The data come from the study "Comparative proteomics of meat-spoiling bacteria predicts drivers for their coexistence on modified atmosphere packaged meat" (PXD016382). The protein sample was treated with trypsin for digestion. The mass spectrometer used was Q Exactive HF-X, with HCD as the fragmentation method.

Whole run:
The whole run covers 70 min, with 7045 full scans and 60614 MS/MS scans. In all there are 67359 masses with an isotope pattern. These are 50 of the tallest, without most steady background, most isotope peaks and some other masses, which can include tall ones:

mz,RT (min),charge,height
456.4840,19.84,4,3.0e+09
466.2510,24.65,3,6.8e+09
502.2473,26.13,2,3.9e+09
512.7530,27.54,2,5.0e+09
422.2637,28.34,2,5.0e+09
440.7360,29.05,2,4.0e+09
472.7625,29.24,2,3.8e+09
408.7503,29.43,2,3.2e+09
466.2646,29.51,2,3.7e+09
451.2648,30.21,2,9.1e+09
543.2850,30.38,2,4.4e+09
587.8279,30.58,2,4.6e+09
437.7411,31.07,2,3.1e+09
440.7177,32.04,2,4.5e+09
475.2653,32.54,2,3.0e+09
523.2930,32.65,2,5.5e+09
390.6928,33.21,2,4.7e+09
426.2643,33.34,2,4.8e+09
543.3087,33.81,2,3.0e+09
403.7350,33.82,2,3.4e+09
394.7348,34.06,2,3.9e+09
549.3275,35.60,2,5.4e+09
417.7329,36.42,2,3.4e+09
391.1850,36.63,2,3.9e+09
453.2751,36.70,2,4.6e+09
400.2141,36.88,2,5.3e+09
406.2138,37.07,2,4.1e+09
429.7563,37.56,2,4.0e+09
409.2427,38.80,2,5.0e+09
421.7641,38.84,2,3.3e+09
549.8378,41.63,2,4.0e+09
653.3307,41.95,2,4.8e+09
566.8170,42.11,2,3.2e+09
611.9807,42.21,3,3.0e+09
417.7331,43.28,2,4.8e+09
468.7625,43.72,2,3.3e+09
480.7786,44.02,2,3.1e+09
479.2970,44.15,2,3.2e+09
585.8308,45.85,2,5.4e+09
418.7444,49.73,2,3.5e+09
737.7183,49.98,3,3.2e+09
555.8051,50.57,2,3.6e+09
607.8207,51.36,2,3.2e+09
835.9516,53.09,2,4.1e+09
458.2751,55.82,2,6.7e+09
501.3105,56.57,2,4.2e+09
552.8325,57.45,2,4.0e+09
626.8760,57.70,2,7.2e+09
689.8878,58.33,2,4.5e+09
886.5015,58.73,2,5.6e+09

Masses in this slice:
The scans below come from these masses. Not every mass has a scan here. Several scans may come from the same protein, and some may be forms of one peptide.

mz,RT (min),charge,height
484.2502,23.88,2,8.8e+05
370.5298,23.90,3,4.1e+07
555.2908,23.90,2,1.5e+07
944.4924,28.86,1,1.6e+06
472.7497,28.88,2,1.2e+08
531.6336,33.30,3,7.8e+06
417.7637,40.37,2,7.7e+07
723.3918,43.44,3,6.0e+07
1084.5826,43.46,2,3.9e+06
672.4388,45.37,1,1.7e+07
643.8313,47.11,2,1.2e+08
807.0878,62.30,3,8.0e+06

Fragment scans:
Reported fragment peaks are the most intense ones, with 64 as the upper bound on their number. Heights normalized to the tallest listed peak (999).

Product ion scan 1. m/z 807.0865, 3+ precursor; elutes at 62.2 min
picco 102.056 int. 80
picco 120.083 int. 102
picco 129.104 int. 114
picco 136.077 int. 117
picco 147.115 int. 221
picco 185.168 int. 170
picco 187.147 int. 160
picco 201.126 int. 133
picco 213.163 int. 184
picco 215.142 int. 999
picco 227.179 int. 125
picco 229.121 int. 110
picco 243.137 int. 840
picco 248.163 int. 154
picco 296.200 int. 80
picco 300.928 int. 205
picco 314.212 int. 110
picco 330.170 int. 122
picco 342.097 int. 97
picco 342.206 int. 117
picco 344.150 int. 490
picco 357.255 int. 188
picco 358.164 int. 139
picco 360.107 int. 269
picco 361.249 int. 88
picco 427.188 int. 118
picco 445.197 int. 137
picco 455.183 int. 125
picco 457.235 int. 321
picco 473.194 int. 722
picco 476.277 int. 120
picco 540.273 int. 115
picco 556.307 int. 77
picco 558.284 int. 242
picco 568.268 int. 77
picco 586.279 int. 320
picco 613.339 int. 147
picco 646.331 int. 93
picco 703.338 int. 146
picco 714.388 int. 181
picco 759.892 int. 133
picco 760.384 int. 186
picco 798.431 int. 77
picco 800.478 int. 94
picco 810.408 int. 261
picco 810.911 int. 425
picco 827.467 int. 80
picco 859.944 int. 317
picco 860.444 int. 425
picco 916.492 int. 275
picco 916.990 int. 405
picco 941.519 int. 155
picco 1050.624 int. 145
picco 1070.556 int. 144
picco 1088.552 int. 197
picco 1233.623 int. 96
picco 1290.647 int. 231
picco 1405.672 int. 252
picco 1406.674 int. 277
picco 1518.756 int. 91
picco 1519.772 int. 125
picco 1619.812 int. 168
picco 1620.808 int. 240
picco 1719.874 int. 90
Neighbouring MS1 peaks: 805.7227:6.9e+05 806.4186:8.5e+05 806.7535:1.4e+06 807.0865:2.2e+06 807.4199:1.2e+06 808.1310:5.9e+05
Peak assignments: 147.12: y_1 +K; 248.16: y_2 +T; 361.25: y_3 +L; 476.28: y_4 +D; 613.34: y_5 +H; 714.39: y_6 +T; 827.47: y_7 +L; 941.52: y_8 +N; 1070.56: y_9 +E; 1233.62: y_10 +Y; 1290.65: y_11 +G; 1405.67: y_12 +D; 703.34: y_12 2+; 1518.76: y_13 +L; 759.89: y_13 2+; 1619.81: y_14 +T; 810.41: y_14 2+; 859.94: y_15 2+ +V; 916.49: y_16 2+ +I; 243.14: b_2 +IE; 358.16: b_3 +D; 473.19: b_4 +D; 586.28: b_5 +I; 798.43: b_7 +IV; 129.10: y_1-H2O; 455.18: b_4-H2O; 568.27: b_5-H2O; 215.14: a_2; 330.17: a_3; 445.20: a_4; 558.28: a_5; 185.17: internal IV-CO; 201.13: internal VT; 213.16: internal IV; 227.18: internal II; 229.12: internal DI; 296.20: internal IVT-H2O; 314.21: internal IVT; 342.10: internal EDD-H2O; 342.21: internal DII; 344.15: internal DDI; 360.11: internal EDD; 457.24: internal DDII; 102.06: immonium E; 136.08: immonium Y; 810.91: y_14 2+ isotope; 860.44: y_15 2+ isotope; 916.99: y_16 2+ isotope; 1406.67: y_12 isotope; 1620.81: y_14 isotope
Ranked matches:
  IEDDIIVTLDGYENLTHDLTK with an M+2 precursor	confident
From: Aminopeptidase YpdF (MP-, MA-, MS-, AP-, NP-specific) (C122C_1269, A0ABM9V026)

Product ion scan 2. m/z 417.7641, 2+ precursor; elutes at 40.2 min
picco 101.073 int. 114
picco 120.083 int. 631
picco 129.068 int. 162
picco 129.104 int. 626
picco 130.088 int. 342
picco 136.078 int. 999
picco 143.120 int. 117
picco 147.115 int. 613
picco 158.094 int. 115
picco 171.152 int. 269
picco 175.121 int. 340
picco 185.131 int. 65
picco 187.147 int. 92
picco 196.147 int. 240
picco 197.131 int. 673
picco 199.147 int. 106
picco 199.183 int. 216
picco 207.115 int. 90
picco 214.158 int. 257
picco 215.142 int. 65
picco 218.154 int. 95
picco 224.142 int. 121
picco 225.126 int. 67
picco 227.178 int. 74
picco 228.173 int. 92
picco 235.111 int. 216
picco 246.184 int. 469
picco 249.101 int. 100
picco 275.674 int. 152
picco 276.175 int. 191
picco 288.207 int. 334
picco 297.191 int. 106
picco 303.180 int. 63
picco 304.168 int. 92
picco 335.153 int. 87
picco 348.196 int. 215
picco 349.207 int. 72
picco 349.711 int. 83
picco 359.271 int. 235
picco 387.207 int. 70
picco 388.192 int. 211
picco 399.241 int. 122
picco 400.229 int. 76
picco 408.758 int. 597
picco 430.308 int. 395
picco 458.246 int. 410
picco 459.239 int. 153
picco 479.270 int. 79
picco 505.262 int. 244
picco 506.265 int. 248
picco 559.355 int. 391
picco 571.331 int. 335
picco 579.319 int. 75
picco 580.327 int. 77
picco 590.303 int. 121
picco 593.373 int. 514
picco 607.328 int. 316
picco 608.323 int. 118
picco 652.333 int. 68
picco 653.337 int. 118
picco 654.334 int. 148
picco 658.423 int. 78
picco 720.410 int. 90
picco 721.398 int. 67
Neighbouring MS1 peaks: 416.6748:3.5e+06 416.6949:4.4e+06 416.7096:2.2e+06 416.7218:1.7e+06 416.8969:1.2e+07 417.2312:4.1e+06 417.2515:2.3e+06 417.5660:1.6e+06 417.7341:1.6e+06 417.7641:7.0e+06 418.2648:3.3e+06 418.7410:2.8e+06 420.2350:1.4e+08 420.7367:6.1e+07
Peak assignments: 147.12: y_1 +K; 246.18: y_2 +V; 359.27: y_3 +I; 430.31: y_4 +A; 593.37: y_5 +Y; 297.19: y_5 2+; 129.10: y_1-H2O; 130.09: y_1-NH3; 228.17: y_2-H2O; 224.14: b_2-H2O; 225.13: b_2-NH3; 387.21: b_3-H2O; 388.19: b_3-NH3; 458.25: b_4-H2O; 571.33: b_5-H2O; 101.07: a_1; 214.16: a_2; 408.76: precursor-H2O 2+; 185.13: internal AI; 207.12: internal YA-CO; 235.11: internal YA; 348.20: internal IYA; 136.08: immonium Y
Ranked matches:
  QIYAIVK	fairly confident
From: Aminopeptidase YpdF (MP-, MA-, MS-, AP-, NP-specific) (C122C_1269, A0ABM9V026)

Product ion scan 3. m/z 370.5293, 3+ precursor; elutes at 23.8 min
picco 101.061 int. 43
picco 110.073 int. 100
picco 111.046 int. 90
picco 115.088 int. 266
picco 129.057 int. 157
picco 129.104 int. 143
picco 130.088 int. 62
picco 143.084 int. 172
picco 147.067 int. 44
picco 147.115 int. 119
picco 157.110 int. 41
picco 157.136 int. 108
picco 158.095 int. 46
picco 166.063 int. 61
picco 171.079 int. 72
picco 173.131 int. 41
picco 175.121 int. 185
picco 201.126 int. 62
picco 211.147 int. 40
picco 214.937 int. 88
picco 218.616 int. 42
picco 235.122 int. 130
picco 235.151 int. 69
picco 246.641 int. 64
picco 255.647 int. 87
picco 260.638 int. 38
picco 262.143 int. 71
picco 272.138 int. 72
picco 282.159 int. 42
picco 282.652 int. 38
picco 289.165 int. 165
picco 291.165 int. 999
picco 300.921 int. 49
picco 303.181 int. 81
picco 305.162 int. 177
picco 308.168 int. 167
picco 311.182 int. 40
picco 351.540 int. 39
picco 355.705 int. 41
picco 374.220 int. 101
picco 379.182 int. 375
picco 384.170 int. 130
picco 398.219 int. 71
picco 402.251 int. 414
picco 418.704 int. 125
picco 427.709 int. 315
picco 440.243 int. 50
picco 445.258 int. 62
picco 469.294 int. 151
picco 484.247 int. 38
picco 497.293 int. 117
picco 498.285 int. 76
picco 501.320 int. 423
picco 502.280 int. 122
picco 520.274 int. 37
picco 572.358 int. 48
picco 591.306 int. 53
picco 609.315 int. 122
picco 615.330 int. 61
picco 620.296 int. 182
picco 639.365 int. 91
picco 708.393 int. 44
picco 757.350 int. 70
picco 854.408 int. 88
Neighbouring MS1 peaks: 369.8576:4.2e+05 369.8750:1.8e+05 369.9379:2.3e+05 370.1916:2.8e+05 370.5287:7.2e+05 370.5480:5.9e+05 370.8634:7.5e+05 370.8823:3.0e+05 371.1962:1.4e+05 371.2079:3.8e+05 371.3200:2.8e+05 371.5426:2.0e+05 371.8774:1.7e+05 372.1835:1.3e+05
Peak assignments: 147.12: y_1 +K; 262.14: y_2 +D; 620.30: y_6; 757.35: y_7 +H; 379.18: y_7 2+; 854.41: y_8 +P; 427.71: y_8 2+; 484.25: y_9 2+ +L; 143.08: b_2 +AA; 129.10: y_1-H2O; 130.09: y_1-NH3; 418.70: y_8-H2O 2+; 115.09: a_2; 110.07: immonium H
Ranked matches:
  AALPHGEATDK	confident
From: Aminopeptidase YpdF (MP-, MA-, MS-, AP-, NP-specific) (C122C_1269, A0ABM9V026)

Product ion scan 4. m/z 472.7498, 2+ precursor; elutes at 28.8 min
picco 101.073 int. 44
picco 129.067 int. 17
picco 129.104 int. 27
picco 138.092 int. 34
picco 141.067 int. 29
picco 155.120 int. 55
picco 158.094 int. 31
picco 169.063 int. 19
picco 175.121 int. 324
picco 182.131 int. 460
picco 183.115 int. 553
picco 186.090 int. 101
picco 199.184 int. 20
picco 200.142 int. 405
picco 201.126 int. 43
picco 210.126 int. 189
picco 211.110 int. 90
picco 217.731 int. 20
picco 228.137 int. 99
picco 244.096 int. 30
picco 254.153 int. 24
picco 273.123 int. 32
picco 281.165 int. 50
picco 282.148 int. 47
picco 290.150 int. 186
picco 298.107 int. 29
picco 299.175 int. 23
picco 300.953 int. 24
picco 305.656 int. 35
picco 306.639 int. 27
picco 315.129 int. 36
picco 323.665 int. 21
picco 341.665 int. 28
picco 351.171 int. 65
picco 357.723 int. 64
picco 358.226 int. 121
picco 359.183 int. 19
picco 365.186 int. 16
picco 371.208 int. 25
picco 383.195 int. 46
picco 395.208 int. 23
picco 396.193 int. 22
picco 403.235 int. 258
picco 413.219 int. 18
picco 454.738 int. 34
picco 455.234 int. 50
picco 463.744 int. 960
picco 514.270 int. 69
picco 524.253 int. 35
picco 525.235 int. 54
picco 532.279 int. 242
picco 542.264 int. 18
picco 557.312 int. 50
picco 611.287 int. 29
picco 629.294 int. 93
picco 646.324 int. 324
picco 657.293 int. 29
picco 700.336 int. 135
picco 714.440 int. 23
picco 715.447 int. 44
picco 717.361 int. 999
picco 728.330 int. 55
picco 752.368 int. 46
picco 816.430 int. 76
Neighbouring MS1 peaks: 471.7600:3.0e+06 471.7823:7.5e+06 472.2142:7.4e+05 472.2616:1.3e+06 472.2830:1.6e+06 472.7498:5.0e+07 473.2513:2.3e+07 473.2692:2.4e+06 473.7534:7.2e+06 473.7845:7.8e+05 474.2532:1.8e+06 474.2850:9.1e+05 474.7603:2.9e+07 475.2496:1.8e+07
Peak assignments: 175.12: y_1 +R; 290.15: y_2 +D; 403.24: y_3 +L; 532.28: y_4 +E; 646.32: y_5 +N; 323.67: y_5 2+; 717.36: y_6 +A; 359.18: y_6 2+; 816.43: y_7 +V; 228.14: b_2 +QV; 299.18: b_3 +A; 413.22: b_4 +N; 542.26: b_5 +E; 158.09: y_1-NH3; 273.12: y_2-NH3; 514.27: y_4-H2O; 629.29: y_5-NH3; 700.34: y_6-NH3; 210.13: b_2-H2O; 211.11: b_2-NH3; 281.17: b_3-H2O; 282.15: b_3-NH3; 395.21: b_4-H2O; 396.19: b_4-NH3; 524.25: b_5-H2O; 525.24: b_5-NH3; 752.37: b_7-H2O; 101.07: a_1; 200.14: a_2; 463.74: precursor-H2O 2+; 186.09: internal AN; 244.10: internal NE
Ranked matches:
  QVANELDR	confident
From: Aminopeptidase YpdF (MP-, MA-, MS-, AP-, NP-specific) (C122C_1269, A0ABM9V026)

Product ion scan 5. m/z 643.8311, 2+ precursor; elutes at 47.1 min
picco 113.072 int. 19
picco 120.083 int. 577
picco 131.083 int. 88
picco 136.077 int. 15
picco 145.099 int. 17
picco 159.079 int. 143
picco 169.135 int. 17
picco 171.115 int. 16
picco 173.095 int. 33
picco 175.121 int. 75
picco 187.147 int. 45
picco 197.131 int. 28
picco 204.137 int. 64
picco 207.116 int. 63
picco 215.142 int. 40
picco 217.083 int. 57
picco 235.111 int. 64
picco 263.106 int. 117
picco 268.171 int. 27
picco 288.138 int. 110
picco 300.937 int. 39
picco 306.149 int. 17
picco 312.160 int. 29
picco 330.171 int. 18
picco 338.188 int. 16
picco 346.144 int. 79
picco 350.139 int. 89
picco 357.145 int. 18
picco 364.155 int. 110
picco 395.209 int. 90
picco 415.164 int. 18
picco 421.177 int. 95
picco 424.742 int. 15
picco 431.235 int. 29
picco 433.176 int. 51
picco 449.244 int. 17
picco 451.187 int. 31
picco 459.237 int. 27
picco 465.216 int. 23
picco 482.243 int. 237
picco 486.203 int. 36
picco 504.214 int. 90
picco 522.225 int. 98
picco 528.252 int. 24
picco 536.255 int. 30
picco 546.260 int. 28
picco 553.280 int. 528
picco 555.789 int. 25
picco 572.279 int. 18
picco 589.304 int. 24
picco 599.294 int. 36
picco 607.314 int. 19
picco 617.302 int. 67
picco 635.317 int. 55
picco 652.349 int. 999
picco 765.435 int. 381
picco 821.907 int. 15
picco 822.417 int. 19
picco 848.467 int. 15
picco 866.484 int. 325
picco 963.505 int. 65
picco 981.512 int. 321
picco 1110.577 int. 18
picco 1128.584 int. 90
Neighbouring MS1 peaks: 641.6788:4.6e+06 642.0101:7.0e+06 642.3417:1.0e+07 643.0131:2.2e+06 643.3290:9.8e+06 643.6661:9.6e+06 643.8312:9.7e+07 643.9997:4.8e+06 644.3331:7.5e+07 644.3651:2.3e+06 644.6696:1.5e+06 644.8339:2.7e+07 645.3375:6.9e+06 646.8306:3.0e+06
Peak assignments: 175.12: y_1 +R; 338.19: y_2 +Y; 395.21: y_3 +G; 482.24: y_4 +S; 553.28: y_5 +A; 652.35: y_6 +V; 765.44: y_7 +I; 866.48: y_8 +T; 981.51: y_9 +D; 1128.58: y_10 +F; 159.08: b_2 +AS; 306.15: b_3 +F; 421.18: b_4 +D; 522.23: b_5 +T; 465.22: y_4-NH3; 536.26: y_5-NH3; 848.47: y_8-H2O; 424.74: y_8-H2O 2+; 963.51: y_9-H2O; 1110.58: y_10-H2O; 555.79: y_10-H2O 2+; 288.14: b_3-H2O; 504.21: b_5-H2O; 617.30: b_6-H2O; 131.08: a_2; 635.32: precursor-NH3 2+; 171.12: internal VA; 187.15: internal TI-CO; 197.13: internal TI-H2O; 207.12: internal SF-CO; 215.14: internal TI; 217.08: internal DT; 235.11: internal SF; 263.11: internal FD; 312.16: internal DTI-H2O; 330.17: internal DTI; 346.14: internal FDT-H2O; 350.14: internal SFD; 364.16: internal FDT; 451.19: internal SFDT; 120.08: immonium F; 136.08: immonium Y
Ranked matches:
  ASFDTIVASGYR	confident
From: Aminopeptidase YpdF (MP-, MA-, MS-, AP-, NP-specific) (C122C_1269, A0ABM9V026)

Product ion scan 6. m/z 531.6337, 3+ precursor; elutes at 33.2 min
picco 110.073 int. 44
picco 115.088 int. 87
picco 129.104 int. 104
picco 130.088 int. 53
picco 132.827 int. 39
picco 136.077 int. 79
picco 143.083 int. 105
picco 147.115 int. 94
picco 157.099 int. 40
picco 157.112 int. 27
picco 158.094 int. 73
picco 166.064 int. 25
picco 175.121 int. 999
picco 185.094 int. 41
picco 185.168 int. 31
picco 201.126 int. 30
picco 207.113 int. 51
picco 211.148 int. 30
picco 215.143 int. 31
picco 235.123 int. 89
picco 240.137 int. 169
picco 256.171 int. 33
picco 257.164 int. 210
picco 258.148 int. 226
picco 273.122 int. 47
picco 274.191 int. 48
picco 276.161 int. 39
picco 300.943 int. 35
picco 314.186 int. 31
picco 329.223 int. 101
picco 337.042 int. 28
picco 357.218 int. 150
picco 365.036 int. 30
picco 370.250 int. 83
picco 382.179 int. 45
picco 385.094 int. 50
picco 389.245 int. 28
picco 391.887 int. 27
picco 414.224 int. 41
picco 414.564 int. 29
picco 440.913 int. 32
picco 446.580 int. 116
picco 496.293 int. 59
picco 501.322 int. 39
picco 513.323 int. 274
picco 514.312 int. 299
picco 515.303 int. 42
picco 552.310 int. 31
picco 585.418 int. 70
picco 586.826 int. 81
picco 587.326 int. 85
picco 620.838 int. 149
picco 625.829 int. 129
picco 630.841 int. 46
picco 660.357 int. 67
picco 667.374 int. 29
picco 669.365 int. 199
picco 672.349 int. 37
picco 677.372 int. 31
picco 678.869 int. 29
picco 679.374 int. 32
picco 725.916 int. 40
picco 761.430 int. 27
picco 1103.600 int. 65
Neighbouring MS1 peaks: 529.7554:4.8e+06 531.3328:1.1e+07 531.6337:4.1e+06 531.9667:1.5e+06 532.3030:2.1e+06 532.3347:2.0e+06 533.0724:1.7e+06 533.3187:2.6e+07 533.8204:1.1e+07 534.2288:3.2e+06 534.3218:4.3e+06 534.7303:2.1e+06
Against scan 3, the neutral mass is about 483.31 Da heavier. Recurring here: that scan's b_2 and y_1. Shifted by that mass, divided by the ion's charge: scan 3's y_6 to 1103.60 (y_10 here), y_7 2+ to 620.84 (y_11 2+ here), y_8 2+ to 669.37 (y_12 2+ here).
Peak assignments: 147.12: y_1 +K; 276.16: y_2 +E; 389.25: y_3 +I; 1103.60: y_10; 552.31: y_10 2+; 620.84: y_11 2+ +H; 669.37: y_12 2+ +P; 446.58: y_12 3+; 761.43: y_14 2+ +AL; 143.08: b_2 +AA; 256.17: b_3 +L; 129.10: y_1-H2O; 130.09: y_1-NH3; 258.15: y_2-H2O; 660.36: y_12-H2O 2+; 115.09: a_2; 357.22: internal DKI; 110.07: immonium H
Ranked matches:
  AALPHGEATDKIIEK	confident
From: Aminopeptidase YpdF (MP-, MA-, MS-, AP-, NP-specific) (C122C_1269, A0ABM9V026)

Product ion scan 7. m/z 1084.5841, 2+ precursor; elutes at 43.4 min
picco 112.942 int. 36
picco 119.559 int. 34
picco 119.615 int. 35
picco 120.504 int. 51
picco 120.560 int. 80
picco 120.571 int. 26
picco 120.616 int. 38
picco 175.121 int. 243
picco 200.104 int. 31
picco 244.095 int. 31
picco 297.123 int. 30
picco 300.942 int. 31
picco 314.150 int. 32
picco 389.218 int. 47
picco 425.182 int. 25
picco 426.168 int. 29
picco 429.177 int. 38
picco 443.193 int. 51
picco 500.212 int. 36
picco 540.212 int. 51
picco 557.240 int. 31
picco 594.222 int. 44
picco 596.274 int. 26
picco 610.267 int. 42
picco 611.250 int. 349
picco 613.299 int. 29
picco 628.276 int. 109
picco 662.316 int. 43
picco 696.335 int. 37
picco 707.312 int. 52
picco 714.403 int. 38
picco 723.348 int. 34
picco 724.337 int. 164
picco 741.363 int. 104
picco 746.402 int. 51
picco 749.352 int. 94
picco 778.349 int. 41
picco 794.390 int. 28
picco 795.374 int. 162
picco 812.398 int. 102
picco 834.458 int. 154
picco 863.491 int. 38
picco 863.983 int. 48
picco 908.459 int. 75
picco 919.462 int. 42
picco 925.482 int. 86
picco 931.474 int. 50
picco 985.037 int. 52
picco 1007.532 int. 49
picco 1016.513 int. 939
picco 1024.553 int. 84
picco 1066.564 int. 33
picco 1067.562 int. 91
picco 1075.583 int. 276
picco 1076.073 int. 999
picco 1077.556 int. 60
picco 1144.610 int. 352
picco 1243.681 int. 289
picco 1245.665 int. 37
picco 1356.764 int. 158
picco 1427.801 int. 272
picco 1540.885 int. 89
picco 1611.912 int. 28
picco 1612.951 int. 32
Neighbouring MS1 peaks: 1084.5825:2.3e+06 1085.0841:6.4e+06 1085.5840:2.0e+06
Peak assignments: 175.12: y_1 +R; 389.22: y_3 +VD; 662.32: y_6 +GSE; 749.35: y_7 +S; 919.46: y_9 +GI; 1016.51: y_10 +P; 1144.61: y_11 +K; 1243.68: y_12 +V; 1356.76: y_13 +I; 1427.80: y_14 +A; 714.40: y_14 2+; 1540.89: y_15 +I; 1611.91: y_16 +A; 863.49: y_17 2+ +N; 985.04: y_19 2+ +NE; 200.10: b_2 +QA; 314.15: b_3 +N; 443.19: b_4 +E; 557.24: b_5 +N; 628.28: b_6 +A; 741.36: b_7 +I; 812.40: b_8 +A; 925.48: b_9 +I; 1024.55: b_10 +V; 297.12: b_3-NH3; 425.18: b_4-H2O; 426.17: b_4-NH3; 540.21: b_5-NH3; 610.27: b_6-H2O; 611.25: b_6-NH3; 723.35: b_7-H2O; 724.34: b_7-NH3; 794.39: b_8-H2O; 795.37: b_8-NH3; 908.46: b_9-NH3; 1007.53: b_10-NH3; 1075.58: precursor-H2O 2+; 1076.07: precursor-NH3 2+; 244.10: internal NE; 429.18: internal ANEN
Ranked matches:
  QANENAIAIVKPGISGSEVDR	confident
From: Aminopeptidase YpdF (MP-, MA-, MS-, AP-, NP-specific) (C122C_1269, A0ABM9V026)

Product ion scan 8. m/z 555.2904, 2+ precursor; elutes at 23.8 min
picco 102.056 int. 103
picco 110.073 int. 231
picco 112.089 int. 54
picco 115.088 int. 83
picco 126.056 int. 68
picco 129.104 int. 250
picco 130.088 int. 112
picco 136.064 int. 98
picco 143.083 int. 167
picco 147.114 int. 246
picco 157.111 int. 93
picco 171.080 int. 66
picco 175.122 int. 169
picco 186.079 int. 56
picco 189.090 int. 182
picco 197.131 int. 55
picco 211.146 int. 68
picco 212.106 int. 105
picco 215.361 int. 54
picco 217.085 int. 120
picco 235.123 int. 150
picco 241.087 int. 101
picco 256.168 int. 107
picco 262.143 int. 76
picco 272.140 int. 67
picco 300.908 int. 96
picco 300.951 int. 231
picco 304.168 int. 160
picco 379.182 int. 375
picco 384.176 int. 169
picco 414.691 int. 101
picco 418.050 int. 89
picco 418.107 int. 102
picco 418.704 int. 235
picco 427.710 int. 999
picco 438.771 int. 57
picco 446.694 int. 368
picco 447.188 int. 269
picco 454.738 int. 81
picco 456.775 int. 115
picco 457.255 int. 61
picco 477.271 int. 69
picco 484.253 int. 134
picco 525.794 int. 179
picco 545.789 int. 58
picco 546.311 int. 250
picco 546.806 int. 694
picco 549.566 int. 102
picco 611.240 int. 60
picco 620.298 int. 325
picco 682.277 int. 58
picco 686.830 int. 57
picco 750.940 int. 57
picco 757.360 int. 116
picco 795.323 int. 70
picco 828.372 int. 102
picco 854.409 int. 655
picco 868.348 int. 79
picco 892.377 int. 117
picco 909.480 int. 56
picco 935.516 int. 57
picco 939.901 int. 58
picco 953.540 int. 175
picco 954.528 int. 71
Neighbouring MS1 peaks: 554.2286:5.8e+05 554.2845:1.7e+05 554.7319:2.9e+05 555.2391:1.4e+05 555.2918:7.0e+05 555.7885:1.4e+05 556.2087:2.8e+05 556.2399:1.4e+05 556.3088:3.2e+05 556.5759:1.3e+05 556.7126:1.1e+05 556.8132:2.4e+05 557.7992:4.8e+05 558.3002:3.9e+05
Same neutral mass as scan 3, in a different charge state and at about the same time. Recurring here: scan 3's y_1, y_2, y_6, y_7, y_7 2+, y_8, y_8 2+ and y_9 2+.
Peak assignments: 147.11: y_1 +K; 262.14: y_2 +D; 620.30: y_6; 757.36: y_7 +H; 379.18: y_7 2+; 854.41: y_8 +P; 427.71: y_8 2+; 484.25: y_9 2+ +L; 143.08: b_2 +AA; 256.17: b_3 +L; 129.10: y_1-H2O; 130.09: y_1-NH3; 418.70: y_8-H2O 2+; 115.09: a_2; 102.06: immonium E; 110.07: immonium H
Ranked matches:
  AALPHGEATDK	confident
From: Aminopeptidase YpdF (MP-, MA-, MS-, AP-, NP-specific) (C122C_1269, A0ABM9V026)

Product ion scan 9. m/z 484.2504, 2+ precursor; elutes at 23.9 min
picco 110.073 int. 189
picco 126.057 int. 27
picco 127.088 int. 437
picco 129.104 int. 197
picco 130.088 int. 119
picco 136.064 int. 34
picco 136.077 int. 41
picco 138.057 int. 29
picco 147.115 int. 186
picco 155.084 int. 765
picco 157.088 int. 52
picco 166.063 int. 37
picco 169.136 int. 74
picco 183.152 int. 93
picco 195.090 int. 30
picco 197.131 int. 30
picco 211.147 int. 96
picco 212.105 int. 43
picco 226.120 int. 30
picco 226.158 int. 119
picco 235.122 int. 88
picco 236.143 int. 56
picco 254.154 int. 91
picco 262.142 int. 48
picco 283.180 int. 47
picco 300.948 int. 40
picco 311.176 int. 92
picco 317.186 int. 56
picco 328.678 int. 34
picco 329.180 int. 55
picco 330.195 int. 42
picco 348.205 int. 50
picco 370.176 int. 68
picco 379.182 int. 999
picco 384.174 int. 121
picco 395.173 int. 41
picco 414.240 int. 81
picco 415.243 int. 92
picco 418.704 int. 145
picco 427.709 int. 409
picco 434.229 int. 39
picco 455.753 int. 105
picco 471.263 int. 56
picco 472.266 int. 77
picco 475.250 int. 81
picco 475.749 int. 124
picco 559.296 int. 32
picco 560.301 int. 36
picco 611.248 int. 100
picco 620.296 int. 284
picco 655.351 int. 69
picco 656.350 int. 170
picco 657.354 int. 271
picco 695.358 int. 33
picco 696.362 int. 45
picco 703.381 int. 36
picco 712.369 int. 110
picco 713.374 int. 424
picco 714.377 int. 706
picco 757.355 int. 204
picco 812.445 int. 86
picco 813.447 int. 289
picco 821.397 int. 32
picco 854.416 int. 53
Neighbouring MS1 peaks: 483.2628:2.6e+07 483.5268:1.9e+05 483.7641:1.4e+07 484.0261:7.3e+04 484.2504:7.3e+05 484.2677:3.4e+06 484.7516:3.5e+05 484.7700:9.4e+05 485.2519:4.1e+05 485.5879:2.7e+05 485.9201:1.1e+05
Compared with scan 3, this peptide measures about 142.08 Da lighter. The two peak together, so the shorter may have broken off the longer in the ion source. Shared peaks include that scan's y_1, y_2, y_6, y_7, y_7 2+, y_8 and y_8 2+.
Peak assignments: 147.12: y_1 +K; 262.14: y_2 +D; 434.23: y_4 +AT; 620.30: y_6 +GE; 757.36: y_7 +H; 379.18: y_7 2+; 854.42: y_8 +P; 427.71: y_8 2+; 211.15: b_2 +LP; 348.21: b_3 +H; 821.40: b_8; 129.10: y_1-H2O; 130.09: y_1-NH3; 370.18: y_7-H2O 2+; 418.70: y_8-H2O 2+; 330.20: b_3-H2O; 183.15: a_2; 475.25: precursor-H2O 2+; 395.17: internal HGEA; 110.07: immonium H
Ranked matches:
  LPHGEATDK	confident
From: Aminopeptidase YpdF (MP-, MA-, MS-, AP-, NP-specific) (C122C_1269, A0ABM9V026)

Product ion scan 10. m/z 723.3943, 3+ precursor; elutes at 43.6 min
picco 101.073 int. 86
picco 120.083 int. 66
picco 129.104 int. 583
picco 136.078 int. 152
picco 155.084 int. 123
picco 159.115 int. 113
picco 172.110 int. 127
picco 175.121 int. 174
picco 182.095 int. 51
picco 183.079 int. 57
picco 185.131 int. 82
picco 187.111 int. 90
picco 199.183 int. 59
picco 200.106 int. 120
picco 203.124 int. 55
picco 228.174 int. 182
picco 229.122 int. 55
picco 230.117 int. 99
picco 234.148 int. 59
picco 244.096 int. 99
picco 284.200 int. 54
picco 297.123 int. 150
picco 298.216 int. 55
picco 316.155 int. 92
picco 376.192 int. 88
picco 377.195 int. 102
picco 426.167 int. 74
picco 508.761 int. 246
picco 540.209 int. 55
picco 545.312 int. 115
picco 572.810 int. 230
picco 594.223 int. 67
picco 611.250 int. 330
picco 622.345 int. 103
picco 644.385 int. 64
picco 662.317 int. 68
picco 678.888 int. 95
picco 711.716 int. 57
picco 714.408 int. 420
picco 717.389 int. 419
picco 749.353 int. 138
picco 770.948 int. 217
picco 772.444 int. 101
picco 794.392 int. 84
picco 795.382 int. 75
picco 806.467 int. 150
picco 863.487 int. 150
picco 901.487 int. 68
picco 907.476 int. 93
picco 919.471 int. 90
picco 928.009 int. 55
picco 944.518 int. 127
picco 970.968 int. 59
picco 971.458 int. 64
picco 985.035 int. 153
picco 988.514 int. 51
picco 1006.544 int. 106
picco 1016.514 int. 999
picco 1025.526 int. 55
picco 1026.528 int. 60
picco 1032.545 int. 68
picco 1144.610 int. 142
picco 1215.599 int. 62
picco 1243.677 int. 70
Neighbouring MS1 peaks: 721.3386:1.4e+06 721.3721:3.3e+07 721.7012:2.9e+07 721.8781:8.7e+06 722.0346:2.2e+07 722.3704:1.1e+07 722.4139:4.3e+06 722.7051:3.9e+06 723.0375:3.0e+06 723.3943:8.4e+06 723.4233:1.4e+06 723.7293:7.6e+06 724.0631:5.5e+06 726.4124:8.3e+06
Same neutral mass as scan 7, at another charge and at about the same time. The peaks in common include scan 7's y_6, y_7, y_10, y_11, y_12, y_14 2+, y_17 2+ and y_19 2+.
Peak assignments: 175.12: y_1 +R; 662.32: y_6; 749.35: y_7 +S; 1016.51: y_10 +PGI; 508.76: y_10 2+; 1144.61: y_11 +K; 572.81: y_11 2+; 1243.68: y_12 +V; 622.35: y_12 2+; 678.89: y_13 2+ +I; 714.41: y_14 2+ +A; 770.95: y_15 2+ +I; 806.47: y_16 2+ +A; 863.49: y_17 2+ +N; 928.01: y_18 2+ +E; 985.04: y_19 2+ +N; 200.11: b_2 +QA; 182.10: b_2-H2O; 183.08: b_2-NH3; 297.12: b_3-NH3; 426.17: b_4-NH3; 540.21: b_5-NH3; 611.25: b_6-NH3; 794.39: b_8-H2O; 907.48: b_9-H2O; 1006.54: b_10-H2O; 988.51: b_20-H2O 2+; 101.07: a_1; 172.11: a_2; 717.39: precursor-H2O 3+; 155.08: internal PG; 185.13: internal AI; 228.17: internal VK; 229.12: internal EV; 244.10: internal NE; 284.20: internal AIV; 298.22: internal IAI; 316.16: internal SEV
Ranked matches:
  QANENAIAIVKPGISGSEVDR	confident
From: Aminopeptidase YpdF (MP-, MA-, MS-, AP-, NP-specific) (C122C_1269, A0ABM9V026)

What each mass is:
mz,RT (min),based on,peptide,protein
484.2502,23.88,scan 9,LPHGEATDK,"Aminopeptidase YpdF (MP-, MA-, MS-, AP-, NP-specific) (A0ABM9V026)"
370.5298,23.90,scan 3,AALPHGEATDK,"Aminopeptidase YpdF (MP-, MA-, MS-, AP-, NP-specific) (A0ABM9V026)"
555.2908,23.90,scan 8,AALPHGEATDK,"Aminopeptidase YpdF (MP-, MA-, MS-, AP-, NP-specific) (A0ABM9V026)"
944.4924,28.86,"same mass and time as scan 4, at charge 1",QVANELDR,"Aminopeptidase YpdF (MP-, MA-, MS-, AP-, NP-specific) (A0ABM9V026)"
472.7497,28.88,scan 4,QVANELDR,"Aminopeptidase YpdF (MP-, MA-, MS-, AP-, NP-specific) (A0ABM9V026)"
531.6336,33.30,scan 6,AALPHGEATDKIIEK,"Aminopeptidase YpdF (MP-, MA-, MS-, AP-, NP-specific) (A0ABM9V026)"
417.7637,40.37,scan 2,QIYAIVK,"Aminopeptidase YpdF (MP-, MA-, MS-, AP-, NP-specific) (A0ABM9V026)"
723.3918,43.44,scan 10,QANENAIAIVKPGISGSEVDR,"Aminopeptidase YpdF (MP-, MA-, MS-, AP-, NP-specific) (A0ABM9V026)"
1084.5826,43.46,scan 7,QANENAIAIVKPGISGSEVDR,"Aminopeptidase YpdF (MP-, MA-, MS-, AP-, NP-specific) (A0ABM9V026)"
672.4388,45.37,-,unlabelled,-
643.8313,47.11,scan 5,ASFDTIVASGYR,"Aminopeptidase YpdF (MP-, MA-, MS-, AP-, NP-specific) (A0ABM9V026)"
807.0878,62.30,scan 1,IEDDIIVTLDGYENLTHDLTK with an M+2 precursor,"Aminopeptidase YpdF (MP-, MA-, MS-, AP-, NP-specific) (A0ABM9V026)"

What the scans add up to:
- Scans 1, 2, 3, 4, 5, 6, 7, 8, 9 and 10: 8 peptides of Aminopeptidase YpdF (MP-, MA-, MS-, AP-, NP-specific) (C122C_1269, A0ABM9V026). These scans cover residues 170-177, 187-213, 247-274 and 337-357 of its 364 residues.